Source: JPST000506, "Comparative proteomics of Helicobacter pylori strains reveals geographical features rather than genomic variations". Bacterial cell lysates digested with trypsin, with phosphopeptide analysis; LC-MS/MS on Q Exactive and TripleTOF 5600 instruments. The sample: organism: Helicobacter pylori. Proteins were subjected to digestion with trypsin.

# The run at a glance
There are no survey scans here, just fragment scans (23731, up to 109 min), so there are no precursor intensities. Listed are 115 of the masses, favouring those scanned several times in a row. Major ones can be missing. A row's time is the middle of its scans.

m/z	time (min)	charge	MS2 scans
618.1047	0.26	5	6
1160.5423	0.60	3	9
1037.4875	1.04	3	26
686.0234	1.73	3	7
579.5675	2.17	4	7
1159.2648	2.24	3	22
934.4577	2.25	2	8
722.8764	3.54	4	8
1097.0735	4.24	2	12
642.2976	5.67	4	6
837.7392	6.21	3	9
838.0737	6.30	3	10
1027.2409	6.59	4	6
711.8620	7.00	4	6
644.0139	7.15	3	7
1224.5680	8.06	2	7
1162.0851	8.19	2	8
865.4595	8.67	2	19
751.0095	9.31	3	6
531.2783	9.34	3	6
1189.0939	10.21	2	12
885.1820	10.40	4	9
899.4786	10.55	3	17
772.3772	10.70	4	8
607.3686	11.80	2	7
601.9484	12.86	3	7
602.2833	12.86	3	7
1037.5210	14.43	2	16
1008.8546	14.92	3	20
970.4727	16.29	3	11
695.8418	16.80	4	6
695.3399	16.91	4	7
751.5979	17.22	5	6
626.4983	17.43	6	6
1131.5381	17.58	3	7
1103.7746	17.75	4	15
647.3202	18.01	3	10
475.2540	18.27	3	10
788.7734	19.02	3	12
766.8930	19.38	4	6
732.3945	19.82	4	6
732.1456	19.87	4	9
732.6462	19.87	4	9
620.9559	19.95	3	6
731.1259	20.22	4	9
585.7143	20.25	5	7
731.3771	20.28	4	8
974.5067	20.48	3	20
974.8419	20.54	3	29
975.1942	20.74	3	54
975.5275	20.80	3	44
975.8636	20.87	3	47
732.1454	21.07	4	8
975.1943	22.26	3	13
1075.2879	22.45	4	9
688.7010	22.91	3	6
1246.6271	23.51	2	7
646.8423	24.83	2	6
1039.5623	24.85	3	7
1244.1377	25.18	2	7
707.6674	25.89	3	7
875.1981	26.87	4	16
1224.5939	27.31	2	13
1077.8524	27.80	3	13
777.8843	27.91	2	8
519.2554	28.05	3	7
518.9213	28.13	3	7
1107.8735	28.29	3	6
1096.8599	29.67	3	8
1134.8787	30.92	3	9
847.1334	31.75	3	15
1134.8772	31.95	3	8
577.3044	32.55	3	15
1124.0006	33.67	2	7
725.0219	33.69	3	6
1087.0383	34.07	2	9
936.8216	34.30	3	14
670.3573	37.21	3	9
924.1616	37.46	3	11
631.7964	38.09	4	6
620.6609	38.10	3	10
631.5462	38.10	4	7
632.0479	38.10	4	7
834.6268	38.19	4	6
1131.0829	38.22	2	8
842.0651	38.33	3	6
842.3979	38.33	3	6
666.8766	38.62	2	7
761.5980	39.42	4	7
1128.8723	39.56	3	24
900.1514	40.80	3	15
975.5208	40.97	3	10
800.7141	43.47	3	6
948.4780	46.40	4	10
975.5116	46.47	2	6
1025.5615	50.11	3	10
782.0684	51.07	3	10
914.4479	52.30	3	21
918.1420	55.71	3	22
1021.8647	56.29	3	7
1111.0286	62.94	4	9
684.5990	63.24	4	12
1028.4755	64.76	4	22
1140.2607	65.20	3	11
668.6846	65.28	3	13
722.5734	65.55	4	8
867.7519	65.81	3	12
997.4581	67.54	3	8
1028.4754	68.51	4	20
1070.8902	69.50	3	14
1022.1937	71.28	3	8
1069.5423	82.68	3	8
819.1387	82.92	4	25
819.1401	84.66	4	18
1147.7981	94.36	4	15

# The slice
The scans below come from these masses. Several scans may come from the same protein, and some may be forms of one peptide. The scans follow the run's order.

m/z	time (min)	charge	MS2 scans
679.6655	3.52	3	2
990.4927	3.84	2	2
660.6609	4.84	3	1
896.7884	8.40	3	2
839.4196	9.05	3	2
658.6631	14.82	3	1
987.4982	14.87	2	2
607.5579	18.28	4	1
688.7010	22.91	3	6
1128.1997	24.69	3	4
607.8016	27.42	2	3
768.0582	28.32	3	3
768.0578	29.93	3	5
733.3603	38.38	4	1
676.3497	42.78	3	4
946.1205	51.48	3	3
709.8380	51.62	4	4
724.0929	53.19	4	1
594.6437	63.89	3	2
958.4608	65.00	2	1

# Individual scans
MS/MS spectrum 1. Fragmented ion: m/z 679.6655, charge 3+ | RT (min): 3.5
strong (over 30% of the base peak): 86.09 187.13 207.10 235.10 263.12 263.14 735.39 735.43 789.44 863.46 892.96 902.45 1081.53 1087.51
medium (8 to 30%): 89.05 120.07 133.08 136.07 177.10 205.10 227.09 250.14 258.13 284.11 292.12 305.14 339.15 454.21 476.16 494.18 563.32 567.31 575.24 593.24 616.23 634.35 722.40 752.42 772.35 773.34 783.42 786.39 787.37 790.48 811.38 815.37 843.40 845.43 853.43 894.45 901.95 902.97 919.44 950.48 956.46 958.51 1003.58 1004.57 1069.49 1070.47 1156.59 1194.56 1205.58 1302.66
Peptide: SFTEIH[+57.0215]ALMSQTAQLFR (40%) or [+57.0215]-SFTEIHALMSQTAQLFR (15%) or SFTE[+57.0215]IHALMSQTAQLFR (10%) or SFTE[+57.0215]IHALMSQTAQIFR (10%)
Peak annotations under the best match: 563.32 [y4] | 634.35 [y5 +A] | 735.39 [y6 +T] | 863.46 [y7 +Q] | 950.48 [y8 +S] | 1081.53 [y9 +M] | 901.95 [y15 2+] | 772.35 [b6] | 843.40 [b7 +A] | 956.46 [b8 +L] | 1087.51 [b9 +M] | 892.96 [y15-H2O 2+] | 1069.49 [b9-H2O] | 86.09 [Imm-L/I]

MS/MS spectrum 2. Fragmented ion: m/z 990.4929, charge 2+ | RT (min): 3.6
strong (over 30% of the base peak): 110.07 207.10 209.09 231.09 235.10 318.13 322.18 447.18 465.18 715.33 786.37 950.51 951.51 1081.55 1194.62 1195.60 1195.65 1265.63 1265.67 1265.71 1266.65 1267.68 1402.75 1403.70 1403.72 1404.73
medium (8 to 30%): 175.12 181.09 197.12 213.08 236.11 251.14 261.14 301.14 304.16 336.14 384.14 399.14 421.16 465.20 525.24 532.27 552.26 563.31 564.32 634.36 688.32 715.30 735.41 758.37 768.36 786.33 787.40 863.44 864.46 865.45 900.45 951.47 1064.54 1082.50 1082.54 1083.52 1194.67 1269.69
Peptide: SFTEIHALMSQTAQLFR (50%) or SFTEIHALMSQTAQIFR (50%)
Peak annotations under the best match: 175.12 [y1 +R] | 634.36 [y5] | 735.41 [y6 +T] | 950.51 [y8 +SQ] | 1081.55 [y9 +M] | 1194.62 [y10 +L] | 1265.67 [y11 +A] | 1402.75 [y12 +H] | 465.20 [b4] | 715.33 [b6 +IH] | 786.37 [b7 +A] | 1064.54 [y9-NH3] | 532.27 [y9-H2O 2+] | 864.46 [y15-H2O 2+] | 447.18 [b4-H2O] | 768.36 [b7-H2O]

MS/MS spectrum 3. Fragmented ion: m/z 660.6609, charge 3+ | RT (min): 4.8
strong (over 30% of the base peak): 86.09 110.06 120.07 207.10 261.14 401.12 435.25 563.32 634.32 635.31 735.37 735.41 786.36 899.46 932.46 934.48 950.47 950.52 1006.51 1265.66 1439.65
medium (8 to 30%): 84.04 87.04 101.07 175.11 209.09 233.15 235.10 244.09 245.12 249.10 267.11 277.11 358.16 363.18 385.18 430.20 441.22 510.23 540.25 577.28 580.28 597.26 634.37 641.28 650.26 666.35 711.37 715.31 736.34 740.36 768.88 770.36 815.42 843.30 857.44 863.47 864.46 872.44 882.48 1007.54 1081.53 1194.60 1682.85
Peptide: SFTEIHALMSQTAQLFR (45%) or SFTEIHALMSQTAQIFR (45%)
Peak annotations under the best match: 634.37 [y5] | 735.41 [y6 +T] | 863.47 [y7 +Q] | 950.52 [y8 +S] | 1081.53 [y9 +M] | 1265.66 [y11 +AL] | 786.36 [b7] | 899.46 [b8 +L] | 864.46 [y15-H2O 2+]

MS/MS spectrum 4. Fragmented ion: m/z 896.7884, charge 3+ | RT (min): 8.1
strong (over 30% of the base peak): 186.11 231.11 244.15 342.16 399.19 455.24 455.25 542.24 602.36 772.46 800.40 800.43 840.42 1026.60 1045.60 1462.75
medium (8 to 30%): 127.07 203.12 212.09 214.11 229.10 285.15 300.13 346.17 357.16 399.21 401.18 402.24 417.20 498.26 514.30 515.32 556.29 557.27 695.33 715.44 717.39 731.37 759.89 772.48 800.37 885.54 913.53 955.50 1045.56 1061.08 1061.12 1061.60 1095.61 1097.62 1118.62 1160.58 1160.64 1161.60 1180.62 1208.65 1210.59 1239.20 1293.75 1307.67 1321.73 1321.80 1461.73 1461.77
Peptide: MVVSVPATSANLGPGFDC[+57.0215]LGLSLNLR (90%)
Peak annotations: 602.36 [y5] | 715.44 [y6 +L] | 772.48 [y7 +G] | 885.54 [y8 +L] | 1045.60 [y9 +C[+57.0215]] | 1307.67 [y11 +FD] | 1461.77 [y13 +PG] | 731.37 [y13 2+] | 759.89 [y14 2+ +G] | 399.21 [b4-H2O] | 203.12 [a2]

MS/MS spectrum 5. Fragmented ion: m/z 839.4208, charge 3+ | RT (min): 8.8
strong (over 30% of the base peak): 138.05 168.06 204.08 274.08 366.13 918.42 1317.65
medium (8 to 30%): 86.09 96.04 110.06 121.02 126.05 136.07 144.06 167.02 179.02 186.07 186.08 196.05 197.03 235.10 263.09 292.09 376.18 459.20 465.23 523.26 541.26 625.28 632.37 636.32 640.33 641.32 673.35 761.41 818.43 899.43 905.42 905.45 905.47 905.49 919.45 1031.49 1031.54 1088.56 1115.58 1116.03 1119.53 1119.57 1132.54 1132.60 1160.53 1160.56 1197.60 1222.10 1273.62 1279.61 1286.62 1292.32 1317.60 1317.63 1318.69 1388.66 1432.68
Peptide: DFIFLKPQTYMNLSGESVLSAK[+27.9949] (15%) or DFIFLKPQTYMNLSGES[+27.9949]VLSAK (10%) or DFIFLKPQTYMNLSGESVLS[+27.9949]AK (10%)
Peak annotations under the best match: 632.37 [y6] | 761.41 [y7 +E] | 818.43 [y8 +G] | 905.47 [y9 +S] | 1132.60 [y11 +NL] | 523.26 [b4] | 1115.58 [y11-NH3]

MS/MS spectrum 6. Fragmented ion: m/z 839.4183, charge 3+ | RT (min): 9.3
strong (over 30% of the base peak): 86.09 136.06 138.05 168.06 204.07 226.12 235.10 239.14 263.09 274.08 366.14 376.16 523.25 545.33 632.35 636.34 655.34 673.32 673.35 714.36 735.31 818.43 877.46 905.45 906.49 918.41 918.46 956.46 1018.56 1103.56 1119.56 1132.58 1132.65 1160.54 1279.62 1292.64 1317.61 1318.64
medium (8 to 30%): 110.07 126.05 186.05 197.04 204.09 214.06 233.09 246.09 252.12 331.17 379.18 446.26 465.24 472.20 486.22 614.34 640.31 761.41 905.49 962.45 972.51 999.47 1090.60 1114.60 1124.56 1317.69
Peptide: DFIFLKPQTYMNLSGESVLS[+27.9949]AK (80%)
Peak annotations: 446.26 [y4] | 545.33 [y5 +V] | 632.35 [y6 +S] | 761.41 [y7 +E] | 818.43 [y8 +G] | 905.45 [y9 +S] | 1018.56 [y10 +L] | 1132.58 [y11 +N] | 523.25 [b4] | 636.34 [b5 +L] | 1090.60 [b9] | 614.34 [y6-H2O] | 972.51 [b8-NH3] | 735.31 [PQTYMN internal]

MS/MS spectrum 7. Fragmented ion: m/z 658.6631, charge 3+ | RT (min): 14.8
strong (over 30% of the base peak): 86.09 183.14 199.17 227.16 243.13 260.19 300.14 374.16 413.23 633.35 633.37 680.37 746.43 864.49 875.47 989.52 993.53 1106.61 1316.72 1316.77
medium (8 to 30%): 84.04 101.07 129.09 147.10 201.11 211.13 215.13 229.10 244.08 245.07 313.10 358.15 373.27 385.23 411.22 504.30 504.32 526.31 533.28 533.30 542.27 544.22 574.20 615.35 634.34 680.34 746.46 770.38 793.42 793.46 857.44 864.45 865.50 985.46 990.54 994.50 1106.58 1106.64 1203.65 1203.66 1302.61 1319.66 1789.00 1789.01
Peptide: ILADIEDSQNEIEMLLK (90%)
Peak annotations: 504.32 [y4] | 633.37 [y5 +E] | 746.46 [y6 +I] | 875.47 [y7 +E] | 989.52 [y8 +N] | 1319.66 [y11 +DSQ] | 770.38 [b7] | 857.44 [b8 +S] | 615.35 [y5-H2O] | 1302.61 [y11-NH3]

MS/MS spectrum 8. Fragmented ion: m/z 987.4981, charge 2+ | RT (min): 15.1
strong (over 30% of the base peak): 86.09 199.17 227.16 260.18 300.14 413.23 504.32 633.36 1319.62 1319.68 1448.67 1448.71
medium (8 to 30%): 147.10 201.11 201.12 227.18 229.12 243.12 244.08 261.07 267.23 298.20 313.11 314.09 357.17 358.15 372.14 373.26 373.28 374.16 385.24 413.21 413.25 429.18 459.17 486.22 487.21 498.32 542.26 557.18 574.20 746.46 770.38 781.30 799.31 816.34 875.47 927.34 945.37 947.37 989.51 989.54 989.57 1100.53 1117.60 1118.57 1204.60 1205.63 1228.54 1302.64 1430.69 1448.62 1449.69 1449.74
The same neutral mass as scan 7, at another charge and at about the same time. Recurring here: scan 7's b7, y4, y5, y6, y8 and y11.
Peptide: ILADIEDSQNEIEMLLK (99%)
Peak annotations: 373.28 [y3 +LLK] | 504.32 [y4 +M] | 633.36 [y5 +E] | 746.46 [y6 +I] | 989.54 [y8 +NE] | 1117.60 [y9 +Q] | 1319.68 [y11 +DS] | 1448.71 [y12 +E] | 227.18 [b2 +IL] | 413.25 [b4 +AD] | 770.38 [b7 +IED] | 1302.64 [y11-NH3] | 1430.69 [y12-H2O]

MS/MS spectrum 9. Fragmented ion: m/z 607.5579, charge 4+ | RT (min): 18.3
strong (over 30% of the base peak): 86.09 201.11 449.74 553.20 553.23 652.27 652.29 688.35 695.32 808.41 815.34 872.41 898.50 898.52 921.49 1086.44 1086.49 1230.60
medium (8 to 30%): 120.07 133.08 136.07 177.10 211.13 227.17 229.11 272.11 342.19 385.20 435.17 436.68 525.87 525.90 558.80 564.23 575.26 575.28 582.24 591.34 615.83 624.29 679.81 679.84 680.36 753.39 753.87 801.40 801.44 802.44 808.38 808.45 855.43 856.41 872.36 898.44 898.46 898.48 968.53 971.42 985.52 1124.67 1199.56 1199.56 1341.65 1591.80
Peptide: DEVTHLILFQNMINALRNER with an M+1 precursor (80%)
Peak annotations: 558.80 [y9 2+] | 1230.60 [y10 +N] | 615.83 [y10 2+] | 679.84 [y11 2+ +Q] | 753.39 [y12 2+ +F] | 582.24 [b5] | 695.32 [b6 +L] | 808.41 [b7 +I] | 921.49 [b8 +L] | 855.43 [y7-NH3] | 968.53 [y8-NH3] | 1341.65 [y11-NH3] | 801.40 [y13-NH3 2+] | 564.23 [b5-H2O]

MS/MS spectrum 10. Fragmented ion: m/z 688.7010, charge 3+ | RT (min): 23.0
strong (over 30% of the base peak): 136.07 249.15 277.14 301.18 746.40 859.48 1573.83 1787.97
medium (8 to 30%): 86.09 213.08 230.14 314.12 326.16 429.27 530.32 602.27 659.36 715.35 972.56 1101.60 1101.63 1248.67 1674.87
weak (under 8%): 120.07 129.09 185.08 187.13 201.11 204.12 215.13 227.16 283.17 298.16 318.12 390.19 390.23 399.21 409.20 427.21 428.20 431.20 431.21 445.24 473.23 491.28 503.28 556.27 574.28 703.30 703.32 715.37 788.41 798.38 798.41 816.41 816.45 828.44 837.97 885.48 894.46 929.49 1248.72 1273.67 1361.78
Peptide: YILTPDIFEILSETKPGK (99%)
Peak annotations: 429.27 [y4] | 530.32 [y5 +T] | 659.36 [y6 +E] | 746.40 [y7 +S] | 859.48 [y8 +L] | 972.56 [y9 +I] | 1101.63 [y10 +E] | 1248.67 [y11 +F] | 1361.78 [y12 +I] | 1573.83 [y14 +PD] | 1674.87 [y15 +T] | 837.97 [y15 2+] | 1787.97 [y16 +L] | 390.23 [b3 +YIL] | 491.28 [b4 +T] | 816.45 [b7 +PDI] | 885.48 [y16-H2O 2+] | 431.21 [LSET internal]

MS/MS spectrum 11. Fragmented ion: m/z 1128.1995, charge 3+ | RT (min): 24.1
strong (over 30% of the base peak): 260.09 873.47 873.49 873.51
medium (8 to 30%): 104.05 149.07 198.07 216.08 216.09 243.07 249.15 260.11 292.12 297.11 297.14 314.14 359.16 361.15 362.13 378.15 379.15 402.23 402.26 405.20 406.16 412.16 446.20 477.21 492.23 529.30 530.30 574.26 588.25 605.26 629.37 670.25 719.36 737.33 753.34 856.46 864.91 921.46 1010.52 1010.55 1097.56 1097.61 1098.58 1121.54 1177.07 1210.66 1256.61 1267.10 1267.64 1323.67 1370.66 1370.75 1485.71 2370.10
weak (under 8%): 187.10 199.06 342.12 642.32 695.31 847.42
Peptide: MQVSQYLYKNAQSIWGDC[+57.0215]ISHPFVQGIGR (70%) or MQVSQYLYQNAQSIWGDC[+57.0215]ISHPFVQGIGR (20%)
Peak annotations under the best match: 530.30 [y5] | 629.37 [y6 +V] | 873.49 [y8 +PF] | 1010.55 [y9 +H] | 1210.66 [y11 +IS] | 1485.71 [y13 +DC[+57.0215]] | 864.91 [y15 2+ +WG] | 921.46 [y16 2+ +I] | 1121.54 [y20 2+] | 1267.10 [y22 2+ +YK] | 1323.67 [y23 2+ +L] | 260.11 [b2 +MQ] | 446.20 [b4 +VS] | 574.26 [b5 +Q] | 737.33 [b6 +Y] | 856.46 [y8-NH3] | 1177.07 [y21-NH3 2+] | 719.36 [b12-NH3 2+] | 361.15 [C[+57.0215]IS internal]

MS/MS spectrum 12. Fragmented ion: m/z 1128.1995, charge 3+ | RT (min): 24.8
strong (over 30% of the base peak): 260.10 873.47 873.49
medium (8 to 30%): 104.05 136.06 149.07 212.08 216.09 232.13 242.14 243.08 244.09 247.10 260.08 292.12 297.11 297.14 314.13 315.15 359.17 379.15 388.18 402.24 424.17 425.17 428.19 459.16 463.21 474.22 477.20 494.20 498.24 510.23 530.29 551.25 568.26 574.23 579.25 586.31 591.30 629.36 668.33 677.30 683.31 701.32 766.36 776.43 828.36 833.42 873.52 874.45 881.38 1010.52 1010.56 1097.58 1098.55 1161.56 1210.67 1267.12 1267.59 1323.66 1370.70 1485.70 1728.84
Peptide: MQVSQYLYKNAQSIWGDC[+57.0215]ISHPFVQGIGR (80%) or MQVSQYLYQNAQSIWGDC[+57.0215]ISHPFVQGIGR (10%)
Peak annotations under the best match: 402.24 [y4] | 776.43 [y7 +FVQ] | 873.49 [y8 +P] | 1010.56 [y9 +H] | 1097.58 [y10 +S] | 1210.67 [y11 +I] | 1370.70 [y12 +C[+57.0215]] | 1485.70 [y13 +D] | 1728.84 [y15 +WG] | 1267.12 [y22 2+] | 1323.66 [y23 2+ +L] | 243.08 [b2-NH3] | 428.19 [b4-H2O] | 104.05 [Imm-M]

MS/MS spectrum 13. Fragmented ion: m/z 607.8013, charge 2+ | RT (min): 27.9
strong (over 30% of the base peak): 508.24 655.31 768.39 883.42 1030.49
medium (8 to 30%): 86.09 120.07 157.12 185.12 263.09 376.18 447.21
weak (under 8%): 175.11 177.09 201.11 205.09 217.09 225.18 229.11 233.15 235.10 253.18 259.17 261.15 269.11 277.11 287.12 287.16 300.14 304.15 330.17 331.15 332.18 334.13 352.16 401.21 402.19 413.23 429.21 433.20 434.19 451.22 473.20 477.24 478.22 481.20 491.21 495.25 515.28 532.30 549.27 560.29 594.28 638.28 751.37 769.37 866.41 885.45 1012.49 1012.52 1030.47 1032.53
Peptide: ALFDLFGFER (90%)
Peak annotations: 655.31 [y5] | 768.39 [y6 +L] | 883.42 [y7 +D] | 1030.49 [y8 +F] | 638.28 [y5-NH3] | 751.37 [y6-NH3] | 866.41 [y7-NH3] | 1012.49 [y8-H2O] | 429.21 [b4-H2O]

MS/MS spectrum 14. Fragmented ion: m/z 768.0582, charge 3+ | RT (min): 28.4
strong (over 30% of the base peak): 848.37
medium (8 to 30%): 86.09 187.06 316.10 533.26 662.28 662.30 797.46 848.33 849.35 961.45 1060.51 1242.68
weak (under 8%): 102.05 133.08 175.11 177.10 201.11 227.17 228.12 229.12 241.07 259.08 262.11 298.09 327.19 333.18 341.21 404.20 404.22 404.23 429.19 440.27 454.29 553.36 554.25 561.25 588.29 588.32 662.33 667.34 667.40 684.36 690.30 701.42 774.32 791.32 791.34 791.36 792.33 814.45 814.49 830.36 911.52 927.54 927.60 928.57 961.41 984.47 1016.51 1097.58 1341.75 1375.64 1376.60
Peptide: IILNVNFIGEEVLGEEEASAR (99%)
Peak annotations: 404.23 [y4] | 533.26 [y5 +E] | 662.30 [y6 +E] | 791.34 [y7 +E] | 848.37 [y8 +G] | 961.45 [y9 +L] | 1060.51 [y10 +V] | 1375.64 [y13 +GEE] | 553.36 [b5] | 814.49 [b7 +NF] | 1242.68 [b11] | 1341.75 [b12 +V] | 774.32 [y7-NH3] | 830.36 [y8-H2O] | 797.46 [b7-NH3] | 229.12 [EV internal]

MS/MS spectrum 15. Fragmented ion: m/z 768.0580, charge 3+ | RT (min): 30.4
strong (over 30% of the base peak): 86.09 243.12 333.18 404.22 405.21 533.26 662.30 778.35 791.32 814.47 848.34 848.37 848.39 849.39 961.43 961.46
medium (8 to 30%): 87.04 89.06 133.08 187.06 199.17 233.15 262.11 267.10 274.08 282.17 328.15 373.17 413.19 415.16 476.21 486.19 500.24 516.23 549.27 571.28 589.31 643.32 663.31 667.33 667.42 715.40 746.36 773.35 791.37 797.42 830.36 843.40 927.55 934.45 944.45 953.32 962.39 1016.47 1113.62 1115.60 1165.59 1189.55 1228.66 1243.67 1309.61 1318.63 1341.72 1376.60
The same precursor as scan 14, but 2 min later. Shared peaks include scan 14's b7, b12, y4, y5, y6, y8 and y9.
Peptide: IILNVNFIGEEVLGEEEASAR (99%)
Peak annotations: 333.18 [y3 +SAR] | 404.22 [y4 +A] | 533.26 [y5 +E] | 662.30 [y6 +E] | 791.37 [y7 +E] | 848.37 [y8 +G] | 961.46 [y9 +L] | 1189.55 [y11 +EV] | 1318.63 [y12 +E] | 667.42 [b6] | 814.47 [b7 +F] | 927.55 [b8 +I] | 1113.62 [b10 +GE] | 1341.72 [b12 +EV] | 516.23 [y5-NH3] | 773.35 [y7-H2O] | 830.36 [y8-H2O] | 944.45 [y9-NH3] | 86.09 [Imm-L/I]

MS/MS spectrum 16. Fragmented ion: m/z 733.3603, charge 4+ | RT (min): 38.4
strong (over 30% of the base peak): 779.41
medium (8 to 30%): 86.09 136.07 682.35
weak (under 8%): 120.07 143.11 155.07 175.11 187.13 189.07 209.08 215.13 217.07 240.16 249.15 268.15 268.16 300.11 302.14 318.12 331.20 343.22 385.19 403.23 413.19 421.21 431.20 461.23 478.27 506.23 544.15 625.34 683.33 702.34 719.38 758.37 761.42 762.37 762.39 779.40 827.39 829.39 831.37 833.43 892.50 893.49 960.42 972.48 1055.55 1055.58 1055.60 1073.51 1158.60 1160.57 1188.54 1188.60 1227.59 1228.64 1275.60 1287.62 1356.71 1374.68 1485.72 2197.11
Peptide: FGIEIFDEQAEKIVNVGDAM[+15.9949]RYIEK (35%)
Peak annotations: 762.39 [y13 2+]

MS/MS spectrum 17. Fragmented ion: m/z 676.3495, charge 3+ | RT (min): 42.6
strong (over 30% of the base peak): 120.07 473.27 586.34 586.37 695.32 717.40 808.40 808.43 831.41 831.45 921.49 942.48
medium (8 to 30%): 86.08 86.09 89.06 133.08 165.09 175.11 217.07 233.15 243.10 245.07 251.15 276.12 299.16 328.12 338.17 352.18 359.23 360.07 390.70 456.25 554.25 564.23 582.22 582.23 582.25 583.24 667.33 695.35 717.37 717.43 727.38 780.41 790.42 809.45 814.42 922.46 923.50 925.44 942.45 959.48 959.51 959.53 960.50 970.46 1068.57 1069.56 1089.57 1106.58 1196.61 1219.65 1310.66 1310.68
Peptide: DEVTHLILFQNMINALR (99%)
Peak annotations: 586.37 [y5] | 717.40 [y6 +M] | 831.45 [y7 +N] | 959.51 [y8 +Q] | 1106.58 [y9 +F] | 1219.65 [y10 +L] | 582.25 [b5] | 695.35 [b6 +L] | 808.43 [b7 +I] | 921.49 [b8 +L] | 1068.57 [b9 +F] | 1196.61 [b10 +Q] | 1310.68 [b11 +N] | 456.25 [y4-NH3] | 814.42 [y7-NH3] | 942.48 [y8-NH3] | 790.42 [b7-H2O]

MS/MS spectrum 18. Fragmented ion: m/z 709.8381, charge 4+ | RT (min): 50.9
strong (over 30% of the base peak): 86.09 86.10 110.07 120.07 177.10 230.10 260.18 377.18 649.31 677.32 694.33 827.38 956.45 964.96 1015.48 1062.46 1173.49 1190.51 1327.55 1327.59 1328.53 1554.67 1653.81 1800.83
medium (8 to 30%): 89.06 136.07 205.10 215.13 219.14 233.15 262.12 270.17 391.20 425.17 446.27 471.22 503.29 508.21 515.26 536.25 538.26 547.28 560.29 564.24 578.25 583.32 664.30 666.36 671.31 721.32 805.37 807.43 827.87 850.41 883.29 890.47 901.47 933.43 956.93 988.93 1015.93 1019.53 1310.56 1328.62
Peptide: VGIFNYITQFVNIHQDEEDENALK (90%)
Peak annotations: 1062.46 [y9] | 1190.51 [y10 +Q] | 1327.59 [y11 +H] | 664.30 [y11 2+] | 1554.67 [y13 +NI] | 827.38 [y14 2+ +V] | 1800.83 [y15 +F] | 964.96 [y16 2+ +Q] | 1015.48 [y17 2+ +T] | 677.32 [y17 3+] | 807.43 [b7] | 1173.49 [y10-NH3] | 1310.56 [y11-NH3] | 956.45 [y16-NH3 2+] | 890.47 [b8-H2O] | 1019.53 [b9-NH3] | 391.20 [NYI internal]

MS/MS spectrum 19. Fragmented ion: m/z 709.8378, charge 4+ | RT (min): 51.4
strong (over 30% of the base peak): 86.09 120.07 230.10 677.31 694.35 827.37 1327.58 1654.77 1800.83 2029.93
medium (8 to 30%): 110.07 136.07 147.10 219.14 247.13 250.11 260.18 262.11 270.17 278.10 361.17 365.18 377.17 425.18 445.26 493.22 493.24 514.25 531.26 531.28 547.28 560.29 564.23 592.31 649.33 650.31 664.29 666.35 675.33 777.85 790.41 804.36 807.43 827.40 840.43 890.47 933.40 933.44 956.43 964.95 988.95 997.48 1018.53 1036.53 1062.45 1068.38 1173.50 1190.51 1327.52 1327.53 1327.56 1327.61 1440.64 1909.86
Same precursor as scan 18. The peaks in common include that scan's y9, y10, y11, y11 2+, y14 2+, y15, y16 2+ and y17 3+.
Peptide: VGIFNYITQFVNIHQDEEDENALK (90%)
Peak annotations: 445.26 [y4] | 1062.45 [y9] | 1190.51 [y10 +Q] | 1327.58 [y11 +H] | 664.29 [y11 2+] | 1440.64 [y12 +I] | 777.85 [y13 2+ +N] | 827.40 [y14 2+ +V] | 1800.83 [y15 +F] | 964.95 [y16 2+ +Q] | 2029.93 [y17 +T] | 677.31 [y17 3+] | 531.28 [b5] | 694.35 [b6 +Y] | 807.43 [b7 +I] | 1036.53 [b9 +TQ] | 1173.50 [y10-NH3] | 956.43 [y16-NH3 2+] | 790.41 [b7-NH3] | 890.47 [b8-H2O] | 1018.53 [b9-H2O] | 666.35 [a6] | 425.18 [FNY internal] | 493.24 [NIHQ internal] | 86.09 [Imm-L/I]

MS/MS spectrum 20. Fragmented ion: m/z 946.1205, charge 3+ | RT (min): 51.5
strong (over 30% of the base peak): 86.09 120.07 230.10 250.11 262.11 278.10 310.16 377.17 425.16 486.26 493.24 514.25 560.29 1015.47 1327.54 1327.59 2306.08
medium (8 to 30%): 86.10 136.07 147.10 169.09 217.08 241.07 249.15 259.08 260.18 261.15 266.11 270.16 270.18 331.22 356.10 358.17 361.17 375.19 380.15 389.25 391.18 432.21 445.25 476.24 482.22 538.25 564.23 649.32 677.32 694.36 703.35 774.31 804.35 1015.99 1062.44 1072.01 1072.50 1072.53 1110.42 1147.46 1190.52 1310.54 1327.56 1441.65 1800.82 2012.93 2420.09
Same neutral mass as scan 18, at another charge. Recurring here: that scan's y9, y10, y11, y15 and y17 2+.
Peptide: VGIFNYITQFVNIHQDEEDENALK (90%)
Peak annotations: 1062.44 [y9] | 1190.52 [y10 +Q] | 1327.59 [y11 +H] | 1800.82 [y15] | 1015.47 [y17 2+ +TQ] | 1072.01 [y18 2+ +I] | 2306.08 [y19 +Y] | 2420.09 [y20 +N] | 270.18 [b3 +VGI] | 694.36 [b6 +FNY] | 1310.54 [y11-NH3] | 2012.93 [y17-NH3] | 514.25 [b5-NH3] | 677.32 [b6-NH3] | 86.10 [Imm-L/I]

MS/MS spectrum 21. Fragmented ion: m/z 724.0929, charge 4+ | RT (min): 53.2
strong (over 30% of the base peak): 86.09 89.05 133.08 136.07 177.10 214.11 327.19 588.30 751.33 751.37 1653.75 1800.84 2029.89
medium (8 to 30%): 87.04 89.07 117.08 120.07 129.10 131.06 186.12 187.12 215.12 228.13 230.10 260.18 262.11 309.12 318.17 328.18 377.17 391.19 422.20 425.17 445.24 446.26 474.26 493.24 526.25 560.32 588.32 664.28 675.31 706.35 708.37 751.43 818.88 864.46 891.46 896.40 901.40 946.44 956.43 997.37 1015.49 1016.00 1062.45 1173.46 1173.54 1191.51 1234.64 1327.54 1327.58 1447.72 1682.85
Peptide: [+57.0215]-VGIFNYITQFVNIHQDEEDENALK (25%)
Peak annotations: 1062.45 [y9] | 1327.58 [y11 +HQ] | 664.28 [y11 2+] | 1653.75 [y14 +VNI] | 1800.84 [y15 +F] | 2029.89 [y17 +TQ] | 1015.49 [y17 2+] | 588.32 [b5] | 751.37 [b6 +Y] | 864.46 [b7 +I] | 1173.46 [y10-NH3] | 818.88 [y14-NH3 2+] | 956.43 [y16-NH3 2+] | 560.32 [a5] | 86.09 [Imm-L/I]

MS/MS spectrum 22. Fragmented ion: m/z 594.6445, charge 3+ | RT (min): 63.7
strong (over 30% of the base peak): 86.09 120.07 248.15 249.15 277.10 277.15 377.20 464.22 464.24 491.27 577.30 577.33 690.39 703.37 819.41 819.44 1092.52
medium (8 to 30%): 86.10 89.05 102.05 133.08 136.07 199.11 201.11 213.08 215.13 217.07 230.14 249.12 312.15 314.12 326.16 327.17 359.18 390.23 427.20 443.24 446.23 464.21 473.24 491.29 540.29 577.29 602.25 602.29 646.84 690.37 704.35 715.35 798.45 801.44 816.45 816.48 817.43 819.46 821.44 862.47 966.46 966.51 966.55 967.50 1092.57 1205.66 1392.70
Against scan 10, this peptide measures about 282.17 Da lighter. Shared peaks include scan 10's b3 and b7. Shifted by that mass: that scan's y6 to 377.20 (y3 here), y7 to 464.24 (y4 here), y9 to 690.39 (y6 here), y11 to 966.51 (y8 here), y15 to 1392.70 (y12 here).
Peptide: YILTPDIFEILSETK (99%)
Peak annotations: 377.20 [y3 +ETK] | 464.24 [y4 +S] | 577.33 [y5 +L] | 690.39 [y6 +I] | 819.44 [y7 +E] | 966.51 [y8 +F] | 1392.70 [y12] | 390.23 [b3 +YIL] | 491.29 [b4 +T] | 703.37 [b6 +PD] | 816.45 [b7 +I] | 1092.57 [b9 +FE] | 1205.66 [b10 +I] | 446.23 [y4-H2O] | 801.44 [y7-H2O] | 798.45 [b7-H2O]

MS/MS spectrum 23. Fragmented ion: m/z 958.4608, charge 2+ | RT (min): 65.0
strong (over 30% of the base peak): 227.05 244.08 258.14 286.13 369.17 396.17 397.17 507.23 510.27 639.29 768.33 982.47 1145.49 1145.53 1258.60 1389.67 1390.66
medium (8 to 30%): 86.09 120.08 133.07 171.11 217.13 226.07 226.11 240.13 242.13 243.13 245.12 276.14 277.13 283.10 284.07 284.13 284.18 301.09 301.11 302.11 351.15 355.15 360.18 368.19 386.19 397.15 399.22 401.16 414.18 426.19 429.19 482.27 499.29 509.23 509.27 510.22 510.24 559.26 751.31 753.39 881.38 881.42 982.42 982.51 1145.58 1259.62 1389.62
Peptide: QDGLLMIYTLEESFEK (90%)
Peak annotations: 510.24 [y4] | 639.29 [y5 +E] | 768.33 [y6 +E] | 881.42 [y7 +L] | 982.47 [y8 +T] | 1145.53 [y9 +Y] | 1258.60 [y10 +I] | 1389.67 [y11 +M] | 301.11 [b3 +QDG] | 751.31 [y6-NH3] | 397.17 [b4-NH3] | 509.27 [b5-H2O] | 753.39 [b7-H2O] | 1259.62 [b11-H2O] | 399.22 [DGLL internal]

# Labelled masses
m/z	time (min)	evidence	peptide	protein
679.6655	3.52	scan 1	SFTEIH[+57.0215]ALMSQTAQLFR (only a guess)	L-glutamate gamma-semialdehyde dehydrogenase (A0A6F8ESG6), if the peptide is right
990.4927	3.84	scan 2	SFTEIHALMSQTAQLFR (I or L uncertain)	L-glutamate gamma-semialdehyde dehydrogenase (A0A6F8ESG6)
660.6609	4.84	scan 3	SFTEIHALMSQTAQLFR (I or L uncertain)	L-glutamate gamma-semialdehyde dehydrogenase (A0A6F8ESG6)
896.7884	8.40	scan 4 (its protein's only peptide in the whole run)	MVVSVPATSANLGPGFDC[+57.0215]LGLSLNLR	thrB (rests on one peptide)
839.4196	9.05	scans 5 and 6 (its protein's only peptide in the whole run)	DFIFLKPQTYMNLSGESVLS[+27.9949]AK (uncertain)	pth, if the peptide is right (rests on one peptide)
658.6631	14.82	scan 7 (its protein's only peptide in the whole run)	ILADIEDSQNEIEMLLK	HP_1531 (rests on one peptide)
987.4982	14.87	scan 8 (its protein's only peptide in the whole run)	ILADIEDSQNEIEMLLK	HP_1531 (rests on one peptide)
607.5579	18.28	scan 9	DEVTHLILFQNMINALRNER with an M+1 precursor (uncertain)	nrdB, if the peptide is right
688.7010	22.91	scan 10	YILTPDIFEILSETKPGK	galU
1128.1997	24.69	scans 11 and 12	MQVSQYLYKNAQSIWGDC[+57.0215]ISHPFVQGIGR (uncertain)	a variant or close relative of tenA, if the peptide is right
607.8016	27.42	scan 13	ALFDLFGFER	a variant or close relative of thrC
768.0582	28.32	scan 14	IILNVNFIGEEVLGEEEASAR	a variant or close relative of L-glutamate gamma-semialdehyde dehydrogenase (A0A6F8ESG6)
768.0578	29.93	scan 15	IILNVNFIGEEVLGEEEASAR	a variant or close relative of L-glutamate gamma-semialdehyde dehydrogenase (A0A6F8ESG6)
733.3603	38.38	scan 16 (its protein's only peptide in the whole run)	FGIEIFDEQAEKIVNVGDAM[+15.9949]RYIEK (only a guess)	acpP, if the peptide is right (rests on one peptide)
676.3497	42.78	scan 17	DEVTHLILFQNMINALR	nrdB
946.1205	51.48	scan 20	VGIFNYITQFVNIHQDEEDENALK	a variant or close relative of L-glutamate gamma-semialdehyde dehydrogenase (A0A6F8ESG6)
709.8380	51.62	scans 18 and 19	VGIFNYITQFVNIHQDEEDENALK	a variant or close relative of L-glutamate gamma-semialdehyde dehydrogenase (A0A6F8ESG6)
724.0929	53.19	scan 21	[+57.0215]-VGIFNYITQFVNIHQDEEDENALK (only a guess)	a variant or close relative of L-glutamate gamma-semialdehyde dehydrogenase (A0A6F8ESG6), if the peptide is right
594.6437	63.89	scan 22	YILTPDIFEILSETK	galU
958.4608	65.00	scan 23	QDGLLMIYTLEESFEK	Oxidoreductase (A0A1A9HB94)

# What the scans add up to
- Scans 2, 3, 14, 15, 18, 19 and 20: 3 peptides of L-glutamate gamma-semialdehyde dehydrogenase (A0A6F8ESG6) or of its close relatives. Scans 1 and 21 may belong here too.
- Scans 10 and 22: 2 peptides of UTP--glucose-1-phosphate uridylyltransferase (galU, A0A0K9MLR4). These scans cover residues 207-224 of its 273 residues.